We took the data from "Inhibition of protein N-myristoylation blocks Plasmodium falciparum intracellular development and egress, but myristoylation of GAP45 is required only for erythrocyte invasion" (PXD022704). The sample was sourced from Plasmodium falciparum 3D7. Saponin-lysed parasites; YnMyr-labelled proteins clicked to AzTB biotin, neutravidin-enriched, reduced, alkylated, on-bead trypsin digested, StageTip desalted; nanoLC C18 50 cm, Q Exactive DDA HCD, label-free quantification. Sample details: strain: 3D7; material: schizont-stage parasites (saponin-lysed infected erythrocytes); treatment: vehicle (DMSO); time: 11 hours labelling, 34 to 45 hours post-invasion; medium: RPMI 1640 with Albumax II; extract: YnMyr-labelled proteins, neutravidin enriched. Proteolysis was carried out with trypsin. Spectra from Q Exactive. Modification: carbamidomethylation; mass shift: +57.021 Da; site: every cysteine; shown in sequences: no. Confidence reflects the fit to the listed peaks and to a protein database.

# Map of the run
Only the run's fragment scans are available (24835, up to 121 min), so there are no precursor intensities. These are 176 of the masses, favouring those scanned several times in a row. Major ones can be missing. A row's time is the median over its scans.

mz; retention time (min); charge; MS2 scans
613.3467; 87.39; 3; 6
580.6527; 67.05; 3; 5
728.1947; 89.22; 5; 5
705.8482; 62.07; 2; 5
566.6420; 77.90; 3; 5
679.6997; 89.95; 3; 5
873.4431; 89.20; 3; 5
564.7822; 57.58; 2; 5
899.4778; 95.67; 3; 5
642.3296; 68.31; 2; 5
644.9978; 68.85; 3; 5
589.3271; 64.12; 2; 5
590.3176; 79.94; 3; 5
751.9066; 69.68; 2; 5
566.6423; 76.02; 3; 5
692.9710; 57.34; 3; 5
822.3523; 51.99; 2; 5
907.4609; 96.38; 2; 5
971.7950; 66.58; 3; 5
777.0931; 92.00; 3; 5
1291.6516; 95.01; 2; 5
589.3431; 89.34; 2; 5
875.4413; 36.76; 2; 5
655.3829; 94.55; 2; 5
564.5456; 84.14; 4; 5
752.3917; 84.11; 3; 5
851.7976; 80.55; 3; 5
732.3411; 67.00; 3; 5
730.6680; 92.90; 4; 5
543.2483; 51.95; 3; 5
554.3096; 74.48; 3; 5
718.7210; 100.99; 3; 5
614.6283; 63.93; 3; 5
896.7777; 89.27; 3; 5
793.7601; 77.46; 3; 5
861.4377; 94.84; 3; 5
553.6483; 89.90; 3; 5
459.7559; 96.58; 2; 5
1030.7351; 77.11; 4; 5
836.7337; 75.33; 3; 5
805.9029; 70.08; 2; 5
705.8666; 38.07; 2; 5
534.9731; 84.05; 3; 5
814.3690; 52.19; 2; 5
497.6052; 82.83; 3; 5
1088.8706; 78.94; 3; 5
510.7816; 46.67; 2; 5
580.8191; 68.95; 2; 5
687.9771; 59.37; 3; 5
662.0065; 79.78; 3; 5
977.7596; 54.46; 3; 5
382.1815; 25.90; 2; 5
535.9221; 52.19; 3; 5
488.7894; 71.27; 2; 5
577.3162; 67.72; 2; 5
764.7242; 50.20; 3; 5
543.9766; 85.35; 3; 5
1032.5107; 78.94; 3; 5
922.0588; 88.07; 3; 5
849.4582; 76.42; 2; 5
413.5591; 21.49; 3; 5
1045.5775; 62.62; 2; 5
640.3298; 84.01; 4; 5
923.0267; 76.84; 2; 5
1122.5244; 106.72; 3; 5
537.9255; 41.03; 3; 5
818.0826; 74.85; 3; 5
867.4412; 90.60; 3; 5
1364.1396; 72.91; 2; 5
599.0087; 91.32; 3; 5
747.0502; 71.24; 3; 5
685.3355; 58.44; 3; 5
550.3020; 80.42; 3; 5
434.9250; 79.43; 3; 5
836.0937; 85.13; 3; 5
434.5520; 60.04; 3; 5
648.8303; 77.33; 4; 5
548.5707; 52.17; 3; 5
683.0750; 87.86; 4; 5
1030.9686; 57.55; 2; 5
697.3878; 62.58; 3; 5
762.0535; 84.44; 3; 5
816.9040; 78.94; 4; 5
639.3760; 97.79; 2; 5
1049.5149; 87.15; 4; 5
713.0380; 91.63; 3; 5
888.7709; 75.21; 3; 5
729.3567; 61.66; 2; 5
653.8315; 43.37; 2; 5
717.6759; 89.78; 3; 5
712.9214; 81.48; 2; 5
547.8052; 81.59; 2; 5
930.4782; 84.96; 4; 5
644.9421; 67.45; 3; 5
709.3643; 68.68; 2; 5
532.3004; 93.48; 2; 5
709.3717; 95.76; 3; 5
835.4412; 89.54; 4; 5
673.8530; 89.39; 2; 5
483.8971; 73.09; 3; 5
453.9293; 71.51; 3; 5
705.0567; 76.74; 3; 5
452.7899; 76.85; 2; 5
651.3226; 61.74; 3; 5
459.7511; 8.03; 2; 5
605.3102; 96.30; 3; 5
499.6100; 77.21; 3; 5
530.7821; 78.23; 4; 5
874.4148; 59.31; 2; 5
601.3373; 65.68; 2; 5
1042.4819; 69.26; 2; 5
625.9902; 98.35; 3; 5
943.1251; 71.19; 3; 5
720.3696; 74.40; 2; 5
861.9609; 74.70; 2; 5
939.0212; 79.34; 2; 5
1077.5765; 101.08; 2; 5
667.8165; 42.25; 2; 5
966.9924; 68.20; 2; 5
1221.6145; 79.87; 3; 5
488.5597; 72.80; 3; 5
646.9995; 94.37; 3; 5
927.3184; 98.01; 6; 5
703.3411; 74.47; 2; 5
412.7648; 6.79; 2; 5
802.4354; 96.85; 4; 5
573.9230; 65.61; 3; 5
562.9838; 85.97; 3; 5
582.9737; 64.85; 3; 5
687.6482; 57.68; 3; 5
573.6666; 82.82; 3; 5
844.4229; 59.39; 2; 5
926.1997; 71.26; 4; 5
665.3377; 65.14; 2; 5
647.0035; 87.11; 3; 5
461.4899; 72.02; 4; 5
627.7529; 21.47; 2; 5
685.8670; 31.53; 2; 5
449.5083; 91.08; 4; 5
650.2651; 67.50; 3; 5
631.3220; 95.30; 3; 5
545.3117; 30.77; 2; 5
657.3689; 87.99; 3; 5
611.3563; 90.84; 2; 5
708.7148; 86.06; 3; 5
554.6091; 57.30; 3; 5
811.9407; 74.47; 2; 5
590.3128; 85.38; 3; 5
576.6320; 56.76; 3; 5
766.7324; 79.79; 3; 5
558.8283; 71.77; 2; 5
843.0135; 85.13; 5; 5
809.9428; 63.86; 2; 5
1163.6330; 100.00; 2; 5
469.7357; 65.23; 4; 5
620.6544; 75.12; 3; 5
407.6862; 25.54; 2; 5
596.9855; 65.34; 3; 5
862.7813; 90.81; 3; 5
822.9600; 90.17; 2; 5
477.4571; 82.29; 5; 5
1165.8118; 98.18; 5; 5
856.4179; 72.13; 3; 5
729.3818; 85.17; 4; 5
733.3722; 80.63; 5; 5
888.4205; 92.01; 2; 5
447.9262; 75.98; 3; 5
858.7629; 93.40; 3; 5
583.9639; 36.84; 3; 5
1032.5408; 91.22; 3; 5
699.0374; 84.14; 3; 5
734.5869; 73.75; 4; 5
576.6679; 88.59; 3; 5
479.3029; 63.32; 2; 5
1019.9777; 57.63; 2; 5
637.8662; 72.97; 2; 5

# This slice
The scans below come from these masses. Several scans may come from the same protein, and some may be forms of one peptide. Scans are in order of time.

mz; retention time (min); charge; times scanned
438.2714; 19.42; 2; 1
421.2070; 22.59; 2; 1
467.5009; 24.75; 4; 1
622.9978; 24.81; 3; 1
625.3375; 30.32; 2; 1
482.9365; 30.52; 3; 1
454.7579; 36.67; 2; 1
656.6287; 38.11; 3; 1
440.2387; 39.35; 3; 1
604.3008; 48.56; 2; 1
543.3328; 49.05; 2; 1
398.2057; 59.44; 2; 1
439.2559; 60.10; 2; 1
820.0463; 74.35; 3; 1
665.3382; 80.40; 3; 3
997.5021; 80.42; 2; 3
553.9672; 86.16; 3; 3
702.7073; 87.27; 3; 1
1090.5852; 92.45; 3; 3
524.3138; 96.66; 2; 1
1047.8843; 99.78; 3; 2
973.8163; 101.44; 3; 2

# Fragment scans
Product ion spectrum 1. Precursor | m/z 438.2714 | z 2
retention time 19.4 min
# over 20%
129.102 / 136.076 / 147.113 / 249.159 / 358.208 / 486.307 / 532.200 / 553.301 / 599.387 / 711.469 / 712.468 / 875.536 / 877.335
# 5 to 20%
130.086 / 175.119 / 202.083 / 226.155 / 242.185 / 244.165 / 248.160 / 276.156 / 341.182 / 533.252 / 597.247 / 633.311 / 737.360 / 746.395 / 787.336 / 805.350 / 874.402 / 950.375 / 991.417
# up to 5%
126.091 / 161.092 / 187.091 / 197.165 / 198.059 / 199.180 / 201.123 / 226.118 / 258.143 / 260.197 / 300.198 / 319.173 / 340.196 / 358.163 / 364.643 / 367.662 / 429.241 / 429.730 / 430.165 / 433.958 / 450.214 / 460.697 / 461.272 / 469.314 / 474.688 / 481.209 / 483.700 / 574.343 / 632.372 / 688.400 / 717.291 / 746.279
Match: YLLKNPK, almost certain, 99%
Protein: Protein disulfide-isomerase (PF3D7_0827900, C0H4Y6)
Annotated peaks:
y1 147.113
y2 244.165
y3 358.208
y4 486.307
y5 599.387
y5++ 300.198
y6 712.468
b5 632.372
y1-H2O 129.102
y1-NH3 130.086
y2-H2O 226.155
y3-H2O 340.196
y3-NH3 341.182
a2 249.159
parent 875.536
int. LK 242.185
int. LLKN 469.314
imm. Y 136.076

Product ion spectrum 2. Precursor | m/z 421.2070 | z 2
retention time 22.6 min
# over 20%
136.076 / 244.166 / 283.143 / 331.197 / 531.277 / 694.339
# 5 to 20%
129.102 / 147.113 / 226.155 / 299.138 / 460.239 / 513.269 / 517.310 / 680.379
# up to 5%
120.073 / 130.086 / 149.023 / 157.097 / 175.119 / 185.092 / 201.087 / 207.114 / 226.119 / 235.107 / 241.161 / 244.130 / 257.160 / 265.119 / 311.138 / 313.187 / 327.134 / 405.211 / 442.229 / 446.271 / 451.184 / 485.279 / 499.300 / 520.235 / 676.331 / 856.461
Match: FYAESPK, almost certain, 99%
Protein: Protein disulfide-isomerase (PF3D7_0827900, C0H4Y6)
Annotated peaks:
y1 147.113
y2 244.166
y3 331.197
y4 460.239
y5 531.277
y6 694.339
b2 311.138
y1-H2O 129.102
y1-NH3 130.086
y2-H2O 226.155
y3-H2O 313.187
y4-H2O 442.229
y5-H2O 513.269
y6-H2O 676.331
a2 283.143
int. SP-CO 157.097
int. SP 185.092
int. AE 201.087
int. YA-CO 207.114
int. YA 235.107
int. YAES 451.184
imm. Y 136.076

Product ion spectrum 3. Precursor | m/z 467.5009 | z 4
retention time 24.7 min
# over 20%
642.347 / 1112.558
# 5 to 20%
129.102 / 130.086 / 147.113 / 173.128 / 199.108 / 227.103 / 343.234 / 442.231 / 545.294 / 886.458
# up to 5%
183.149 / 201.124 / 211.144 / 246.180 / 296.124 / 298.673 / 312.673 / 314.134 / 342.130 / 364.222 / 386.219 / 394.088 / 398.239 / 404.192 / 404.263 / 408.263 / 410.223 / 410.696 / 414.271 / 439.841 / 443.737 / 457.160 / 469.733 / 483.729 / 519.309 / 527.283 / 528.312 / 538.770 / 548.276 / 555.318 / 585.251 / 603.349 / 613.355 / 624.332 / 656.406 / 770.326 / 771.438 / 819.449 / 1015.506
Match: SLKSEPIPEDDKNAPVK, almost certain, 99%
Protein: Protein disulfide-isomerase (PF3D7_0827900, C0H4Y6)
Annotated peaks:
y1 147.113
y2 246.180
y3 343.234
y4 414.271
y5 528.312
y6 656.406
y7 771.438
y7++ 386.219
y8 886.458
y8++ 443.737
y9 1015.506
y10 1112.558
b2 201.124
b5 545.294
b6 642.347
y1-H2O 129.102
y1-NH3 130.086
y10-NH3++ 548.276
b4-H2O 398.239
b5-H2O 527.283
b6-H2O 624.332
b6-H2O++ 312.673
a2 173.128
int. PI-CO 183.149
int. EP-CO 199.108
int. PI 211.144
int. EP 227.103
int. SEP-H2O 296.124
int. SEP 314.134
int. PED 342.130
int. KSEP 442.231
int. PEDD 457.160
int. PEDDK 585.251

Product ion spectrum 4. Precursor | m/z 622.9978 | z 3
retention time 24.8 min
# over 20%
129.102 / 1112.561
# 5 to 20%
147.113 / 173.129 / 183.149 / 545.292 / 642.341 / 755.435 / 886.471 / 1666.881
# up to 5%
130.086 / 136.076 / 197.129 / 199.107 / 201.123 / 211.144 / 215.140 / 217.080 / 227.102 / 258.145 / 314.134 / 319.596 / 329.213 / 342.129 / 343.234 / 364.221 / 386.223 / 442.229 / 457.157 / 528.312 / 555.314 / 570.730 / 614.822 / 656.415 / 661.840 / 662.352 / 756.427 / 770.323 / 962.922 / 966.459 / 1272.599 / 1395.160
The same neutral mass as scan 3, at another charge and at about the same time. Recurring here: scan 3's b6, y1, y3, y5, y6, y7++, y8 and y10.
Match: SLKSEPIPEDDKNAPVK, almost certain, 99%
Protein: Protein disulfide-isomerase (PF3D7_0827900, C0H4Y6)
Annotated peaks:
y1 147.113
y3 343.234
y5 528.312
y6 656.415
y7++ 386.223
y8 886.471
y10 1112.561
y12++ 661.840
y15 1666.881
b2 201.123
b3 329.213
b5 545.292
b6 642.341
b7 755.435
y1-H2O 129.102
y1-NH3 130.086
a2 173.129
int. PI-CO 183.149
int. PV 197.129
int. EP-CO 199.107
int. PI 211.144
int. SE 217.080
int. EP 227.102
int. SEP 314.134
int. PED 342.129
int. KSEP 442.229
int. PEDD 457.157

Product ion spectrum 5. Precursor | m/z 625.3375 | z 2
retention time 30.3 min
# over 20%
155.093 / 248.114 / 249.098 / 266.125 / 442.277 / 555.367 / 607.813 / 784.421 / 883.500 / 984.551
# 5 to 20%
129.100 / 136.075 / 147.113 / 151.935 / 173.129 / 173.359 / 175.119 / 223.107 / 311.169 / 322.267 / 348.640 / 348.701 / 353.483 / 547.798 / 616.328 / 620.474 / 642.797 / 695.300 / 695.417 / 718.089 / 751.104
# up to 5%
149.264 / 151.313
Match: HQTVNDLPIGR, almost certain, 99%
Protein: Thioredoxin peroxidase 2 (tpx2, Q9BKL4)
Annotated peaks:
y1 175.119
y4 442.277
y5 555.367
y7 784.421
y8 883.500
y9 984.551
b2 266.125
y10-H2O++ 547.798
b2-H2O 248.114
b2-NH3 249.098
parent-H2O++ 616.328

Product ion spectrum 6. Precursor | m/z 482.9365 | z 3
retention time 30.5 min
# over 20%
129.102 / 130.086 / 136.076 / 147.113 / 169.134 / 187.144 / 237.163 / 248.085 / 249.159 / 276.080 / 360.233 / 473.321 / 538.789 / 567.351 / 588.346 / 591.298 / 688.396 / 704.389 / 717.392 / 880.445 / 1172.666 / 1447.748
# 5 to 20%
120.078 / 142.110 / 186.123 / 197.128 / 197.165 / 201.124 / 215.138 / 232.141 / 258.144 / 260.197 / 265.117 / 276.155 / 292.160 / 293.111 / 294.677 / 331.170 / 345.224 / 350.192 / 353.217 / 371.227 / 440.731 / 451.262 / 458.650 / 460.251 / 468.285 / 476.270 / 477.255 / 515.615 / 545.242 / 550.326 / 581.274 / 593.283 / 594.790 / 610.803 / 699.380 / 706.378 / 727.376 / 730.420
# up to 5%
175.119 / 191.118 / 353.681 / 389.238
Match: KLEPVYEDLGRK, almost certain, 99%
Protein: Protein disulfide-isomerase (PF3D7_0827900, C0H4Y6)
Annotated peaks:
y1 147.113
y3 360.233
y4 473.321
y4++ 237.163
y5 588.346
y5++ 294.677
y6 717.392
y7 880.445
y7++ 440.731
y9++ 538.789
b3 371.227
b4 468.285
b5 567.351
b6 730.420
y1-H2O 129.102
y1-NH3 130.086
y6-H2O 699.380
y6-H2O++ 350.192
y10-NH3++ 594.790
b3-H2O 353.217
b4-NH3 451.262
b5-NH3 550.326
parent-NH3+++ 477.255
int. PV-CO 169.134
int. PV 197.128
int. YE-CO 265.117
int. YE 293.111
imm. Y 136.076

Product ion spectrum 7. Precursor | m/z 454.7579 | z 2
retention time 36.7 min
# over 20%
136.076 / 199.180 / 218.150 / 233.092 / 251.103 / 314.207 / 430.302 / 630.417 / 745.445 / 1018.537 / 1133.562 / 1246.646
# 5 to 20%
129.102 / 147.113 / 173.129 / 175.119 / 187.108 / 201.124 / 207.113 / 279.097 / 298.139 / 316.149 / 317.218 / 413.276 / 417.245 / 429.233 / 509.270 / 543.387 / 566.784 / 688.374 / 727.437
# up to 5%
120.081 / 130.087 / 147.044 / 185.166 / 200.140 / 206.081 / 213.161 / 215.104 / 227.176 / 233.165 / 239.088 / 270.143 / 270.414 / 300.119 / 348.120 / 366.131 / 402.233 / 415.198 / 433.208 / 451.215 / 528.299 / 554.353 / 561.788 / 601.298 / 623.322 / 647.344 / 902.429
Match: YDSIIVAK, almost certain, 99%
Protein: Protein disulfide-isomerase (PF3D7_0827900, C0H4Y6)
Annotated peaks:
y1 147.113
y2 218.150
y3 317.218
y4 430.302
y5 543.387
y6 630.417
y7 745.445
b2 279.097
b3 366.131
y1-H2O 129.102
y1-NH3 130.087
y2-H2O 200.140
y2-NH3 201.124
y4-NH3 413.276
y7-H2O 727.437
b3-H2O 348.120
a2 251.103
int. IV-CO 185.166
int. II-CO 199.180
int. IV 213.161
int. II 227.176
int. DSI-H2O 298.139
int. SII 314.207
int. DSI 316.149
int. DSII 429.233
imm. Y 136.076

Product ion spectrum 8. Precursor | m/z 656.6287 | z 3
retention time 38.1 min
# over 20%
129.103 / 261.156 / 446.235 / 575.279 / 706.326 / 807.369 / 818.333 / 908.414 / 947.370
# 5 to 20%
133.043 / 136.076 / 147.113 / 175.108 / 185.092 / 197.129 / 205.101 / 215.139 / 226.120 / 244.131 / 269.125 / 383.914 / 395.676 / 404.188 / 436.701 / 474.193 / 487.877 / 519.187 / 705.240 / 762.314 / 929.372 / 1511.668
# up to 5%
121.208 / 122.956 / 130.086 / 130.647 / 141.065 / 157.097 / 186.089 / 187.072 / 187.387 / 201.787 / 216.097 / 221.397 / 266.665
Match: ADCKDDIEITTMEGQNK, almost certain, 99%
Protein: Ras-related protein Rab-1A (PF3D7_0513800, Q8I3W9)
Annotated peaks:
y1 147.113
y2 261.156
y4 446.235
y5 575.279
y6 706.326
y7 807.369
y7++ 404.188
y8 908.414
b2 187.072
b7 818.333
b8 947.370
b8++ 474.193
y1-H2O 129.103
y1-NH3 130.086
y2-NH3 244.131
y7-NH3++ 395.676
b8-H2O 929.372
int. GQ 186.089
int. IT-H2O 197.129
int. IT 215.139
int. DCKD 519.187
imm. C(cam) 133.043

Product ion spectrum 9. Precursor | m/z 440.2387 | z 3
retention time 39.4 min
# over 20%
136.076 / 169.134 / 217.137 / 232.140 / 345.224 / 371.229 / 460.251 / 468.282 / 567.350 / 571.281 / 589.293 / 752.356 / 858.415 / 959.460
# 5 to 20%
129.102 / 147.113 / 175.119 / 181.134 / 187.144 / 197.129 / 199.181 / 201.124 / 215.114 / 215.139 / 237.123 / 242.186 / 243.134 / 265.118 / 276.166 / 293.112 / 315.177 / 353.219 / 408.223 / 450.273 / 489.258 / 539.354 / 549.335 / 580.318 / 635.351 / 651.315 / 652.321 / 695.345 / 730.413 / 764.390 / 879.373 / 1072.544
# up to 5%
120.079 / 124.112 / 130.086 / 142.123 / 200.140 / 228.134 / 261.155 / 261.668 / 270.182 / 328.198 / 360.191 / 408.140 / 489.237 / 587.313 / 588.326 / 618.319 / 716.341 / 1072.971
Relative to scan 6, this peptide measures about 128.09 Da lighter. Shared peaks include that scan's b3, b4, b5 and b6. Moved by the same mass: that scan's y3 to 232.140 (y2 here), y4 to 345.224 (y3 here), y5 to 460.251 (y4 here), y6 to 589.293 (y5 here), y7 to 752.356 (y6 here).
Match: KLEPVYEDLGR, almost certain, 99%
Protein: Protein disulfide-isomerase (PF3D7_0827900, C0H4Y6)
Annotated peaks:
y1 175.119
y2 232.140
y3 345.224
y4 460.251
y5 589.293
y6 752.356
b2 242.186
b3 371.229
b4 468.282
b5 567.350
b6 730.413
y2-NH3 215.114
y3-NH3 328.198
y5-H2O 571.281
b3-H2O 353.219
b4-H2O 450.273
b5-H2O 549.335
a5 539.354
int. PV-CO 169.134
int. PV 197.129
int. LE-CO 215.139
int. LE 243.134
int. YE-CO 265.118
int. YE 293.112
int. PVY 360.191
int. YED 408.140
int. EPVY 489.237
imm. Y 136.076
Likely co-fragmented peptide: LMLTYDYNKR/3 at m/z 439.56, with y4 580.318, y5 695.345, y6 858.415, y7 959.460, y8 1072.544

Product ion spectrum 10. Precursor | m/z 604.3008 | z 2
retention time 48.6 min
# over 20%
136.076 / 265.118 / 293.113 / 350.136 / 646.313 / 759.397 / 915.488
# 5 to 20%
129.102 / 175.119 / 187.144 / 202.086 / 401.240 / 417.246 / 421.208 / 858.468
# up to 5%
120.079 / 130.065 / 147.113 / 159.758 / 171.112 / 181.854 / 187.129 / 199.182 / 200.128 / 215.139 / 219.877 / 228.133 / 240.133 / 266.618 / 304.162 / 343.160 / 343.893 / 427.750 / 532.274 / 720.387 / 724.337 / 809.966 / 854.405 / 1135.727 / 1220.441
Match: YEGVLNDIER, almost certain, 99%
Protein: Protein PET117, putative (PF3D7_1458100, Q8IKQ0)
Annotated peaks:
y1 175.119
y2 304.162
y3 417.246
y4 532.274
y5 646.313
y6 759.397
y7 858.468
y8 915.488
b2 293.113
b3 350.136
a2 265.118
int. LN 228.133
int. LND 343.160
imm. Y 136.076

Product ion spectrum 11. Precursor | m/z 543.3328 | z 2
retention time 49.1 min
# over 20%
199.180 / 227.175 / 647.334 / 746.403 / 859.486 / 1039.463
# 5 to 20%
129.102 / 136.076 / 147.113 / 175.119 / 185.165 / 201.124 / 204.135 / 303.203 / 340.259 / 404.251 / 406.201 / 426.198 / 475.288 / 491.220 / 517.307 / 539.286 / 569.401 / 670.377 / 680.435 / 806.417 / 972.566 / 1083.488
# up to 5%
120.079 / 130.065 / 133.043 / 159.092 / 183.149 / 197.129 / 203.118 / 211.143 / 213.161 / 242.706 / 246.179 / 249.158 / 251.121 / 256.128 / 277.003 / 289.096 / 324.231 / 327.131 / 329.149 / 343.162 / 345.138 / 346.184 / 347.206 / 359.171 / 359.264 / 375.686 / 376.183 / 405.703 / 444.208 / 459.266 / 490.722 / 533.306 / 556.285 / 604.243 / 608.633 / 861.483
Match: IILVGDATVGK, almost certain, 99%
Protein: Ras-related protein Rab-11B (PF3D7_1340700, C0H5G2)
Annotated peaks:
y1 147.113
y2 204.135
y3 303.203
y4 404.251
y5 475.288
y7 647.334
y8 746.403
y9 859.486
y10 972.566
b2 227.175
b3 340.259
y1-H2O 129.102
a2 199.180
int. LV-CO 185.165
int. TV 201.124
int. LV 213.161
int. VGDA 343.162
int. GDAT 345.138

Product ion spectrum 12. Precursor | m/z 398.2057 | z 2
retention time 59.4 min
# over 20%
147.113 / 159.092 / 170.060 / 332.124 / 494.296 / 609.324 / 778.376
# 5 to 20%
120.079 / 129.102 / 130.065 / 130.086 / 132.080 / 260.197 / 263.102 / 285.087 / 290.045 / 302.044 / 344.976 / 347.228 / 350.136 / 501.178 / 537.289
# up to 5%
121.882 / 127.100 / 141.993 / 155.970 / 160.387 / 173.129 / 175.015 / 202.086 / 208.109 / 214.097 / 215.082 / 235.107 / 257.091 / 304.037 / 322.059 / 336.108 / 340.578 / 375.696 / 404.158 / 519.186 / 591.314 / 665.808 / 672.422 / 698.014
Match: unidentified

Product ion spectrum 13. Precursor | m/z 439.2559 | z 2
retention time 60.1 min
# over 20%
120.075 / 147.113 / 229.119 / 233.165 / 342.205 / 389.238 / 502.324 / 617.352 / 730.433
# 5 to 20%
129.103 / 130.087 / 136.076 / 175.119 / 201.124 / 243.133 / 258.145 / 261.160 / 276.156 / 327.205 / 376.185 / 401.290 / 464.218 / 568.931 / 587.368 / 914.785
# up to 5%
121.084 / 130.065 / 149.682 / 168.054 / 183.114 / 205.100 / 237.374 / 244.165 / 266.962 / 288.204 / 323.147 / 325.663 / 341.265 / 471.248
Match: FLDILEK, almost certain, 99%
Protein: NADH:ubiquinone reductase (non-electrogenic) (PF3D7_0915000, Q8I302)
Annotated peaks:
y1 147.113
y2 276.156
y3 389.238
y4 502.324
y5 617.352
y6 730.433
b2 261.160
b3 376.185
y1-H2O 129.103
y1-NH3 130.087
y2-H2O 258.145
a2 233.165
int. LD-CO 201.124
int. LD 229.119
int. LE 243.133
int. LDI 342.205
int. DILE 471.248

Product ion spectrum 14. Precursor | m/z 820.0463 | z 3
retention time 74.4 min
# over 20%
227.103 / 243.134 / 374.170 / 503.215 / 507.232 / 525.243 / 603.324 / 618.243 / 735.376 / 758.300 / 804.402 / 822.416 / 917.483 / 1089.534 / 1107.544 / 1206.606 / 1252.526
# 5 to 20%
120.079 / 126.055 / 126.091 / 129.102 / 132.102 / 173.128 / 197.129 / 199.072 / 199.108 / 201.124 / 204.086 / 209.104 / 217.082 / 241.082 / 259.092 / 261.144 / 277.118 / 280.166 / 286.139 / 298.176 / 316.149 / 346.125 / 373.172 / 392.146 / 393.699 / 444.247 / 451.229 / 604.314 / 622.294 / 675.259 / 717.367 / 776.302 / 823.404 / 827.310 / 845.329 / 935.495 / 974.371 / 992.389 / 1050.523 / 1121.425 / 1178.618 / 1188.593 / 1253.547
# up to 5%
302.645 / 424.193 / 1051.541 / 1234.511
Match: HATNTPISIDGVPEFEDGTSEEL, almost certain, 99%
Protein: Protein disulfide-isomerase (PF3D7_0827900, C0H4Y6)
Annotated peaks:
y1 132.102
y2 261.144
y11 1252.526
b2 209.104
b4 424.193
b5 525.243
b6 622.294
b7 735.376
b8 822.416
b9 935.495
b10 1050.523
b11 1107.544
b12 1206.606
y2-H2O 243.134
y11-H2O 1234.511
b4-NH3++ 204.086
b5-H2O 507.232
b6-H2O++ 302.645
b7-H2O 717.367
b8-H2O 804.402
b9-H2O 917.483
b11-H2O 1089.534
b12-H2O 1188.593
a12 1178.618
int. IS-CO 173.128
int. VP 197.129
int. SE-H2O 199.072
int. TP 199.108
int. IS 201.124
int. SE 217.082
int. PE 227.103
int. EE-H2O 241.082
int. EE 259.092
int. EF 277.118
int. PIS-H2O 280.166
int. IDG 286.139
int. PIS 298.176
int. SID 316.149
int. SEE 346.125
int. SIDG 373.172
int. PEF 374.170
int. FED 392.146
int. PEFE 503.215
int. PEFED 618.243
int. PEFEDG 675.259
imm. F 120.079

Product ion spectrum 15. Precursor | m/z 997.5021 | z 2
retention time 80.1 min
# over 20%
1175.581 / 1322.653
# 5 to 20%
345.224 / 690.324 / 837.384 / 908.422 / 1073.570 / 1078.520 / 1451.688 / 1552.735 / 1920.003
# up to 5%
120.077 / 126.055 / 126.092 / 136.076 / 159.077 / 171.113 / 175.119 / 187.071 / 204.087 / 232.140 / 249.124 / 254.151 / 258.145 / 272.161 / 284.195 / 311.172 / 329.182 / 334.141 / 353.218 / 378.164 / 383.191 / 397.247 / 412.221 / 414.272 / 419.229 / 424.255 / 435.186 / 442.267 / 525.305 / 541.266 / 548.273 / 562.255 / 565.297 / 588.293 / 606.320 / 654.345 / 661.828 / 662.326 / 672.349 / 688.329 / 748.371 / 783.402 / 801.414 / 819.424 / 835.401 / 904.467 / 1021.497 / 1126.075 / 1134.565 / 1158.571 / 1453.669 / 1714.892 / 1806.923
Match: ASLGLTEFPGLAFQSNEGR, almost certain, 99%
Protein: Protein disulfide-isomerase (PF3D7_0827900, C0H4Y6)
Annotated peaks:
y1 175.119
y2 232.140
y5 562.255
y6 690.324
y7 837.384
y8 908.422
y9 1021.497
y10 1078.520
y11 1175.581
y11++ 588.293
y12 1322.653
y12++ 661.828
y13 1451.688
y14 1552.735
b2 159.077
b3 272.161
b4 329.182
b5 442.267
b7 672.349
b8 819.424
b3-H2O 254.151
b4-H2O 311.172
b5-H2O 424.255
b6-H2O 525.305
b7-H2O 654.345
b8-H2O 801.414
a5 414.272
int. LG 171.113
int. EG 187.071
int. SLG 258.145
int. LGL 284.195
int. TEF 378.164

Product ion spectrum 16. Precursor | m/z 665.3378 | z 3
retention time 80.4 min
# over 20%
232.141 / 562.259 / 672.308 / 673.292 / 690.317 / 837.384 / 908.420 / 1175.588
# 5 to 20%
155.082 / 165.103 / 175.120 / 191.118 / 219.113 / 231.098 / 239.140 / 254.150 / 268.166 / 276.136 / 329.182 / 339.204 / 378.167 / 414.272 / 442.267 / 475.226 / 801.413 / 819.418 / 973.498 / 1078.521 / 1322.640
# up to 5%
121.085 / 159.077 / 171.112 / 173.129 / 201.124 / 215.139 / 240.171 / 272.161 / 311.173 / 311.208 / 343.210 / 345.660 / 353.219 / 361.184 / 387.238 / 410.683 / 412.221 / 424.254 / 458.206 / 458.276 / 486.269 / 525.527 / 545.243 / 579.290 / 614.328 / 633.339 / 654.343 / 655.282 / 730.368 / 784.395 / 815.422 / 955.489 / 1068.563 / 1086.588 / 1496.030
Same neutral mass as scan 15, in a different charge state and at about the same time. Shared peaks include scan 15's y2, y5, y6, y7, y8, y10, y11 and y12.
Match: ASLGLTEFPGLAFQSNEGR, almost certain, 99%
Protein: Protein disulfide-isomerase (PF3D7_0827900, C0H4Y6)
Annotated peaks:
y1 175.120
y2 232.141
y3 361.184
y4 475.226
y5 562.259
y6 690.317
y6++ 345.660
y7 837.384
y8 908.420
y10 1078.521
y11 1175.588
y12 1322.640
b2 159.077
b3 272.161
b4 329.182
b5 442.267
b8 819.418
b10 973.498
b11 1086.588
y4-NH3 458.206
y6-H2O 672.308
y6-NH3 673.292
y7-NH3++ 410.683
y11-H2O++ 579.290
b3-H2O 254.150
b4-H2O 311.173
b5-H2O 424.254
b7-H2O 654.343
b8-H2O 801.413
b10-H2O 955.489
b11-H2O 1068.563
a5 414.272
int. PG 155.082
int. LG 171.112
int. SL-CO 173.129
int. AF-CO 191.118
int. SL 201.124
int. LT 215.139
int. AF 219.113
int. TE 231.098
int. PGL 268.166
int. FQ 276.136
int. PGLA 339.204
int. TEF 378.167
int. PGLAF 486.269
int. PGLAFQ 614.328

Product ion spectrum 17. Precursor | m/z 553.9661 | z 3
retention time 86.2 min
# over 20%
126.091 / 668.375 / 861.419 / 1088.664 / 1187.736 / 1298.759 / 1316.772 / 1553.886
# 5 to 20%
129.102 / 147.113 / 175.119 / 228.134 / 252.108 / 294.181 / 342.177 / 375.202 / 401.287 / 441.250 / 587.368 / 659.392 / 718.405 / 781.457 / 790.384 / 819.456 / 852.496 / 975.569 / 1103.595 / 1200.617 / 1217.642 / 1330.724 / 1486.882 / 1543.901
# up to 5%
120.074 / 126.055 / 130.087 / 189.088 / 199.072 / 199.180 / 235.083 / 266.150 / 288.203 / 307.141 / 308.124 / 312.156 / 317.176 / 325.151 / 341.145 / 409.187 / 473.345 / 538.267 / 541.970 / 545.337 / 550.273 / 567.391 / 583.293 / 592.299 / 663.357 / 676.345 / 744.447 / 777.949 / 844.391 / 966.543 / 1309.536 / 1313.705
Match: ESLLNHNAIINFFK, almost certain, 99%
Protein: Protein disulfide-isomerase (PF3D7_0827900, C0H4Y6)
Annotated peaks:
y1 147.113
y2 294.181
y3 441.250
y5 668.375
y6 781.457
y7 852.496
y8 966.543
y9 1103.595
y10 1217.642
y11 1330.724
y1-H2O 129.102
y1-NH3 130.087
y4-NH3 538.267
y10-NH3 1200.617
y11-NH3 1313.705
b2-H2O 199.072
b3-H2O 312.156
b6-H2O 676.345
b7-H2O 790.384
b8-H2O 861.419
a2 189.088
int. INF 375.202
int. NFF 409.187

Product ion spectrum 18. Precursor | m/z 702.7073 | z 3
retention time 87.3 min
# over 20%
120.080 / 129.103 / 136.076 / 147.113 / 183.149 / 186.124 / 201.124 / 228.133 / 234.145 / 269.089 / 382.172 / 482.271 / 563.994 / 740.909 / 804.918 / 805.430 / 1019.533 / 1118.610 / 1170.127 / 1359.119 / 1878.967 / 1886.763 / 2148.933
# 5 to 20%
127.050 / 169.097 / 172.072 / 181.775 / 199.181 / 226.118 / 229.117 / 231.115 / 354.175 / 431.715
Match: GGIGNVEFTLVSDINKDISK, highly likely, 90%
Protein: Thioredoxin peroxidase 2 (tpx2, Q9BKL4)
Annotated peaks:
y1 147.113
y2 234.145
y9 1019.533
y10 1118.610
y14++ 804.918
y17 1878.967
b3 228.133
y1-H2O 129.103
b5-NH3 382.172
imm. F 120.080

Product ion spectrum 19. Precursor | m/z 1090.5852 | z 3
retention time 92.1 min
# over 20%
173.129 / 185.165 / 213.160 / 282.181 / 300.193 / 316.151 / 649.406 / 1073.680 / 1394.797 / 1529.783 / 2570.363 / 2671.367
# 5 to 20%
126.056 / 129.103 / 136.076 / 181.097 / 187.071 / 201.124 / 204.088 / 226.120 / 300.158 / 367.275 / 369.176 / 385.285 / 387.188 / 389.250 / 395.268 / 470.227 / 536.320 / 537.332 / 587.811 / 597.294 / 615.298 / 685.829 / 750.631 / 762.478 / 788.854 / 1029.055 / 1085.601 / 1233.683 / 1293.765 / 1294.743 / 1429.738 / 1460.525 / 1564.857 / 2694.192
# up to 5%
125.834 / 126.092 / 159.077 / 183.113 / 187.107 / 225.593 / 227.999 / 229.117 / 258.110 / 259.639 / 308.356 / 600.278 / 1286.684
Match: LVSIDATSENALAQEYGITGYPTLILFNKK, highly likely, 90%
Protein: Protein disulfide-isomerase (PF3D7_0827900, C0H4Y6)
Annotated peaks:
y3 389.250
y4 536.320
y5 649.406
y6 762.478
y9 1073.680
y9++ 537.332
y11 1293.765
y12 1394.797
y23 2570.363
y24 2671.367
b2 213.160
b3 300.193
y1-H2O 129.103
b3-H2O 282.181
b4-H2O 395.268
a2 185.165
int. TG 159.077
int. SI-CO 173.129
int. SI-H2O 183.113
int. DA 187.071
int. VS 187.107
int. SI 201.124
int. ID 229.117
int. QE 258.110
int. IDA 300.158
int. SID 316.151
int. SIDA 387.188
imm. Y 136.076

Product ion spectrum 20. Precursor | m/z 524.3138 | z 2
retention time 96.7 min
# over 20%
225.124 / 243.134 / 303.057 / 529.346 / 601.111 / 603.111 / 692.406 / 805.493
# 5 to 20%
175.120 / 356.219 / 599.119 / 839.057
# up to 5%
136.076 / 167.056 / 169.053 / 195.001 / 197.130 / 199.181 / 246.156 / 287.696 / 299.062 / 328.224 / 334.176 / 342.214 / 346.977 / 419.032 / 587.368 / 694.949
Match: [+42.0106]-SIIYGLIAR, almost certain, 99%
Protein: SNARE protein, putative (PF3D7_1303200.1, Q8IET3)
Annotated peaks:
y1 175.120
y2 246.156
y5 529.346
y6 692.406
y7 805.493
b2 243.134
b3 356.219
y3-NH3 342.214
b2-H2O 225.124
a3 328.224
int. IYG 334.176
imm. Y 136.076

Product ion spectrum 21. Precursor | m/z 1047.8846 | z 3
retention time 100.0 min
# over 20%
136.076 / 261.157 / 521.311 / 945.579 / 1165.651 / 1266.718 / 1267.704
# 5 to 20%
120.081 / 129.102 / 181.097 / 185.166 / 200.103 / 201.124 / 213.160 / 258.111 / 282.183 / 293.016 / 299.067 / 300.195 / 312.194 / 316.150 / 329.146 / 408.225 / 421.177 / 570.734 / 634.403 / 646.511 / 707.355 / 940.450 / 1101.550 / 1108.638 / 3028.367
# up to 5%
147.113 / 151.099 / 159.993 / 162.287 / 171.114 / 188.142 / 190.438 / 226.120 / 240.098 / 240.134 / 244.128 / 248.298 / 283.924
Relative to scan 19, the neutral mass is about 128.10 Da lighter. The peaks in common include that scan's b2 and b3. Moved by the same mass: scan 19's y4 to 408.225 (y3 here), y5 to 521.311 (y4 here), y9 to 945.579 (y8 here), y11 to 1165.651 (y10 here), y12 to 1266.718 (y11 here).
Match: LVSIDATSENALAQEYGITGYPTLILFNK, highly likely, 90%
Protein: Protein disulfide-isomerase (PF3D7_0827900, C0H4Y6)
Annotated peaks:
y1 147.113
y2 261.157
y3 408.225
y4 521.311
y5 634.403
y8 945.579
y9 1108.638
y10 1165.651
y11 1266.718
b2 213.160
b3 300.195
b11 1101.550
y1-H2O 129.102
y2-NH3 244.128
b3-H2O 282.183
a2 185.166
int. GI 171.114
int. AQ 200.103
int. SI 201.124
int. QE-H2O 240.098
int. QE 258.111
int. PTL 312.194
int. SID 316.150
int. AQE 329.146
imm. F 120.081
imm. Y 136.076

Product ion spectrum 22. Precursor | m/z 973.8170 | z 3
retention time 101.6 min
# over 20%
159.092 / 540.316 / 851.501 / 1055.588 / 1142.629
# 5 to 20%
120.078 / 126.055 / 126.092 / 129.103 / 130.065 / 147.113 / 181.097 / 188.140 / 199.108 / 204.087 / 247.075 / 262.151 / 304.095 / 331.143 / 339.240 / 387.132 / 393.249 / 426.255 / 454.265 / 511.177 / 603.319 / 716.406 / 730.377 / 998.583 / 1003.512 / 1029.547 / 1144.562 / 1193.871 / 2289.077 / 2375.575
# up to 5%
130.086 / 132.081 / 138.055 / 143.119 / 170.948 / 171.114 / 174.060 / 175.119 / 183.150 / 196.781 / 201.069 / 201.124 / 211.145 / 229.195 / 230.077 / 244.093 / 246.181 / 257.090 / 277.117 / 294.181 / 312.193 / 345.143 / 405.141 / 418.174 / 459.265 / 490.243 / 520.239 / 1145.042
Match: MDGTLNETPIKDFEWSGFPTIFFVK, almost certain, 99%
Protein: Protein disulfide-isomerase (PF3D7_0827900, C0H4Y6)
Annotated peaks:
y1 147.113
y2 246.181
y3 393.249
y4 540.316
y7 851.501
y7++ 426.255
y8 998.583
y9 1055.588
y10 1142.629
y17++ 1029.547
b2 247.075
b3 304.095
b4 405.141
y1-H2O 129.103
y1-NH3 130.086
y4-NH3++ 262.151
b4-H2O 387.132
int. TP-CO 171.114
int. TP-H2O 181.097
int. PI-CO 183.150
int. TP 199.108
int. PI 211.145
int. NE 244.093
int. FE 277.117
int. TPI-H2O 294.181
int. TPI 312.193
int. WSG 331.143
int. PIK 339.240
int. NET 345.143
int. PIKD 454.265
int. KDFE 520.239
int. PIKDFE 730.377
imm. W 159.092

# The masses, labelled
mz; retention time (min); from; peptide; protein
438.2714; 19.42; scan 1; YLLKNPK; Protein disulfide-isomerase (C0H4Y6)
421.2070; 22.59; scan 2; FYAESPK; Protein disulfide-isomerase (C0H4Y6)
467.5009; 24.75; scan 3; SLKSEPIPEDDKNAPVK; Protein disulfide-isomerase (C0H4Y6)
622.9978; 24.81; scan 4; SLKSEPIPEDDKNAPVK; Protein disulfide-isomerase (C0H4Y6)
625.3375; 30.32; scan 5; HQTVNDLPIGR; tpx2
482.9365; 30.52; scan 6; KLEPVYEDLGRK; Protein disulfide-isomerase (C0H4Y6)
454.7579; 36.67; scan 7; YDSIIVAK; Protein disulfide-isomerase (C0H4Y6)
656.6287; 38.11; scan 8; ADCKDDIEITTMEGQNK; Ras-related protein Rab-1A (Q8I3W9)
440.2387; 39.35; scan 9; KLEPVYEDLGR; Protein disulfide-isomerase (C0H4Y6)
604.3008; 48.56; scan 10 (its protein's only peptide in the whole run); YEGVLNDIER; Protein PET117, putative (Q8IKQ0) (rests on one peptide)
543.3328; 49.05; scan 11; IILVGDATVGK; Ras-related protein Rab-11B (C0H5G2)
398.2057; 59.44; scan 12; no label; -
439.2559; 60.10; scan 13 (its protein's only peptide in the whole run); FLDILEK; NADH:ubiquinone reductase (non-electrogenic) (Q8I302) (rests on one peptide)
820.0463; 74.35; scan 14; HATNTPISIDGVPEFEDGTSEEL; Protein disulfide-isomerase (C0H4Y6)
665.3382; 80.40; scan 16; ASLGLTEFPGLAFQSNEGR; Protein disulfide-isomerase (C0H4Y6)
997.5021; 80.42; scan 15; ASLGLTEFPGLAFQSNEGR; Protein disulfide-isomerase (C0H4Y6)
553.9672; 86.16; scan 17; ESLLNHNAIINFFK; Protein disulfide-isomerase (C0H4Y6)
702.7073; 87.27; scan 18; GGIGNVEFTLVSDINKDISK; tpx2
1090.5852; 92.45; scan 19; LVSIDATSENALAQEYGITGYPTLILFNKK; Protein disulfide-isomerase (C0H4Y6)
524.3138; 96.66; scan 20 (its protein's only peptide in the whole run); [+42.0106]-SIIYGLIAR; SNARE protein, putative (Q8IET3) (rests on one peptide)
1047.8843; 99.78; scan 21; LVSIDATSENALAQEYGITGYPTLILFNK; Protein disulfide-isomerase (C0H4Y6)
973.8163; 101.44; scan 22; MDGTLNETPIKDFEWSGFPTIFFVK; Protein disulfide-isomerase (C0H4Y6)

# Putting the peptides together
- Scans 1, 2, 3, 4, 6, 7, 9, 14, 15, 16, 17, 19, 21 and 22: 12 peptides of Protein disulfide-isomerase (PF3D7_0827900, C0H4Y6). These scans cover residues 86-115, 240-246, 292-331, 341-357, 389-400, 404-436 and 461-483 of its 483 residues.
- Scans 5 and 18: 2 peptides of Thioredoxin peroxidase 2 (tpx2, Q9BKL4). These scans cover residues 110-129 and 155-165 of its 216 residues.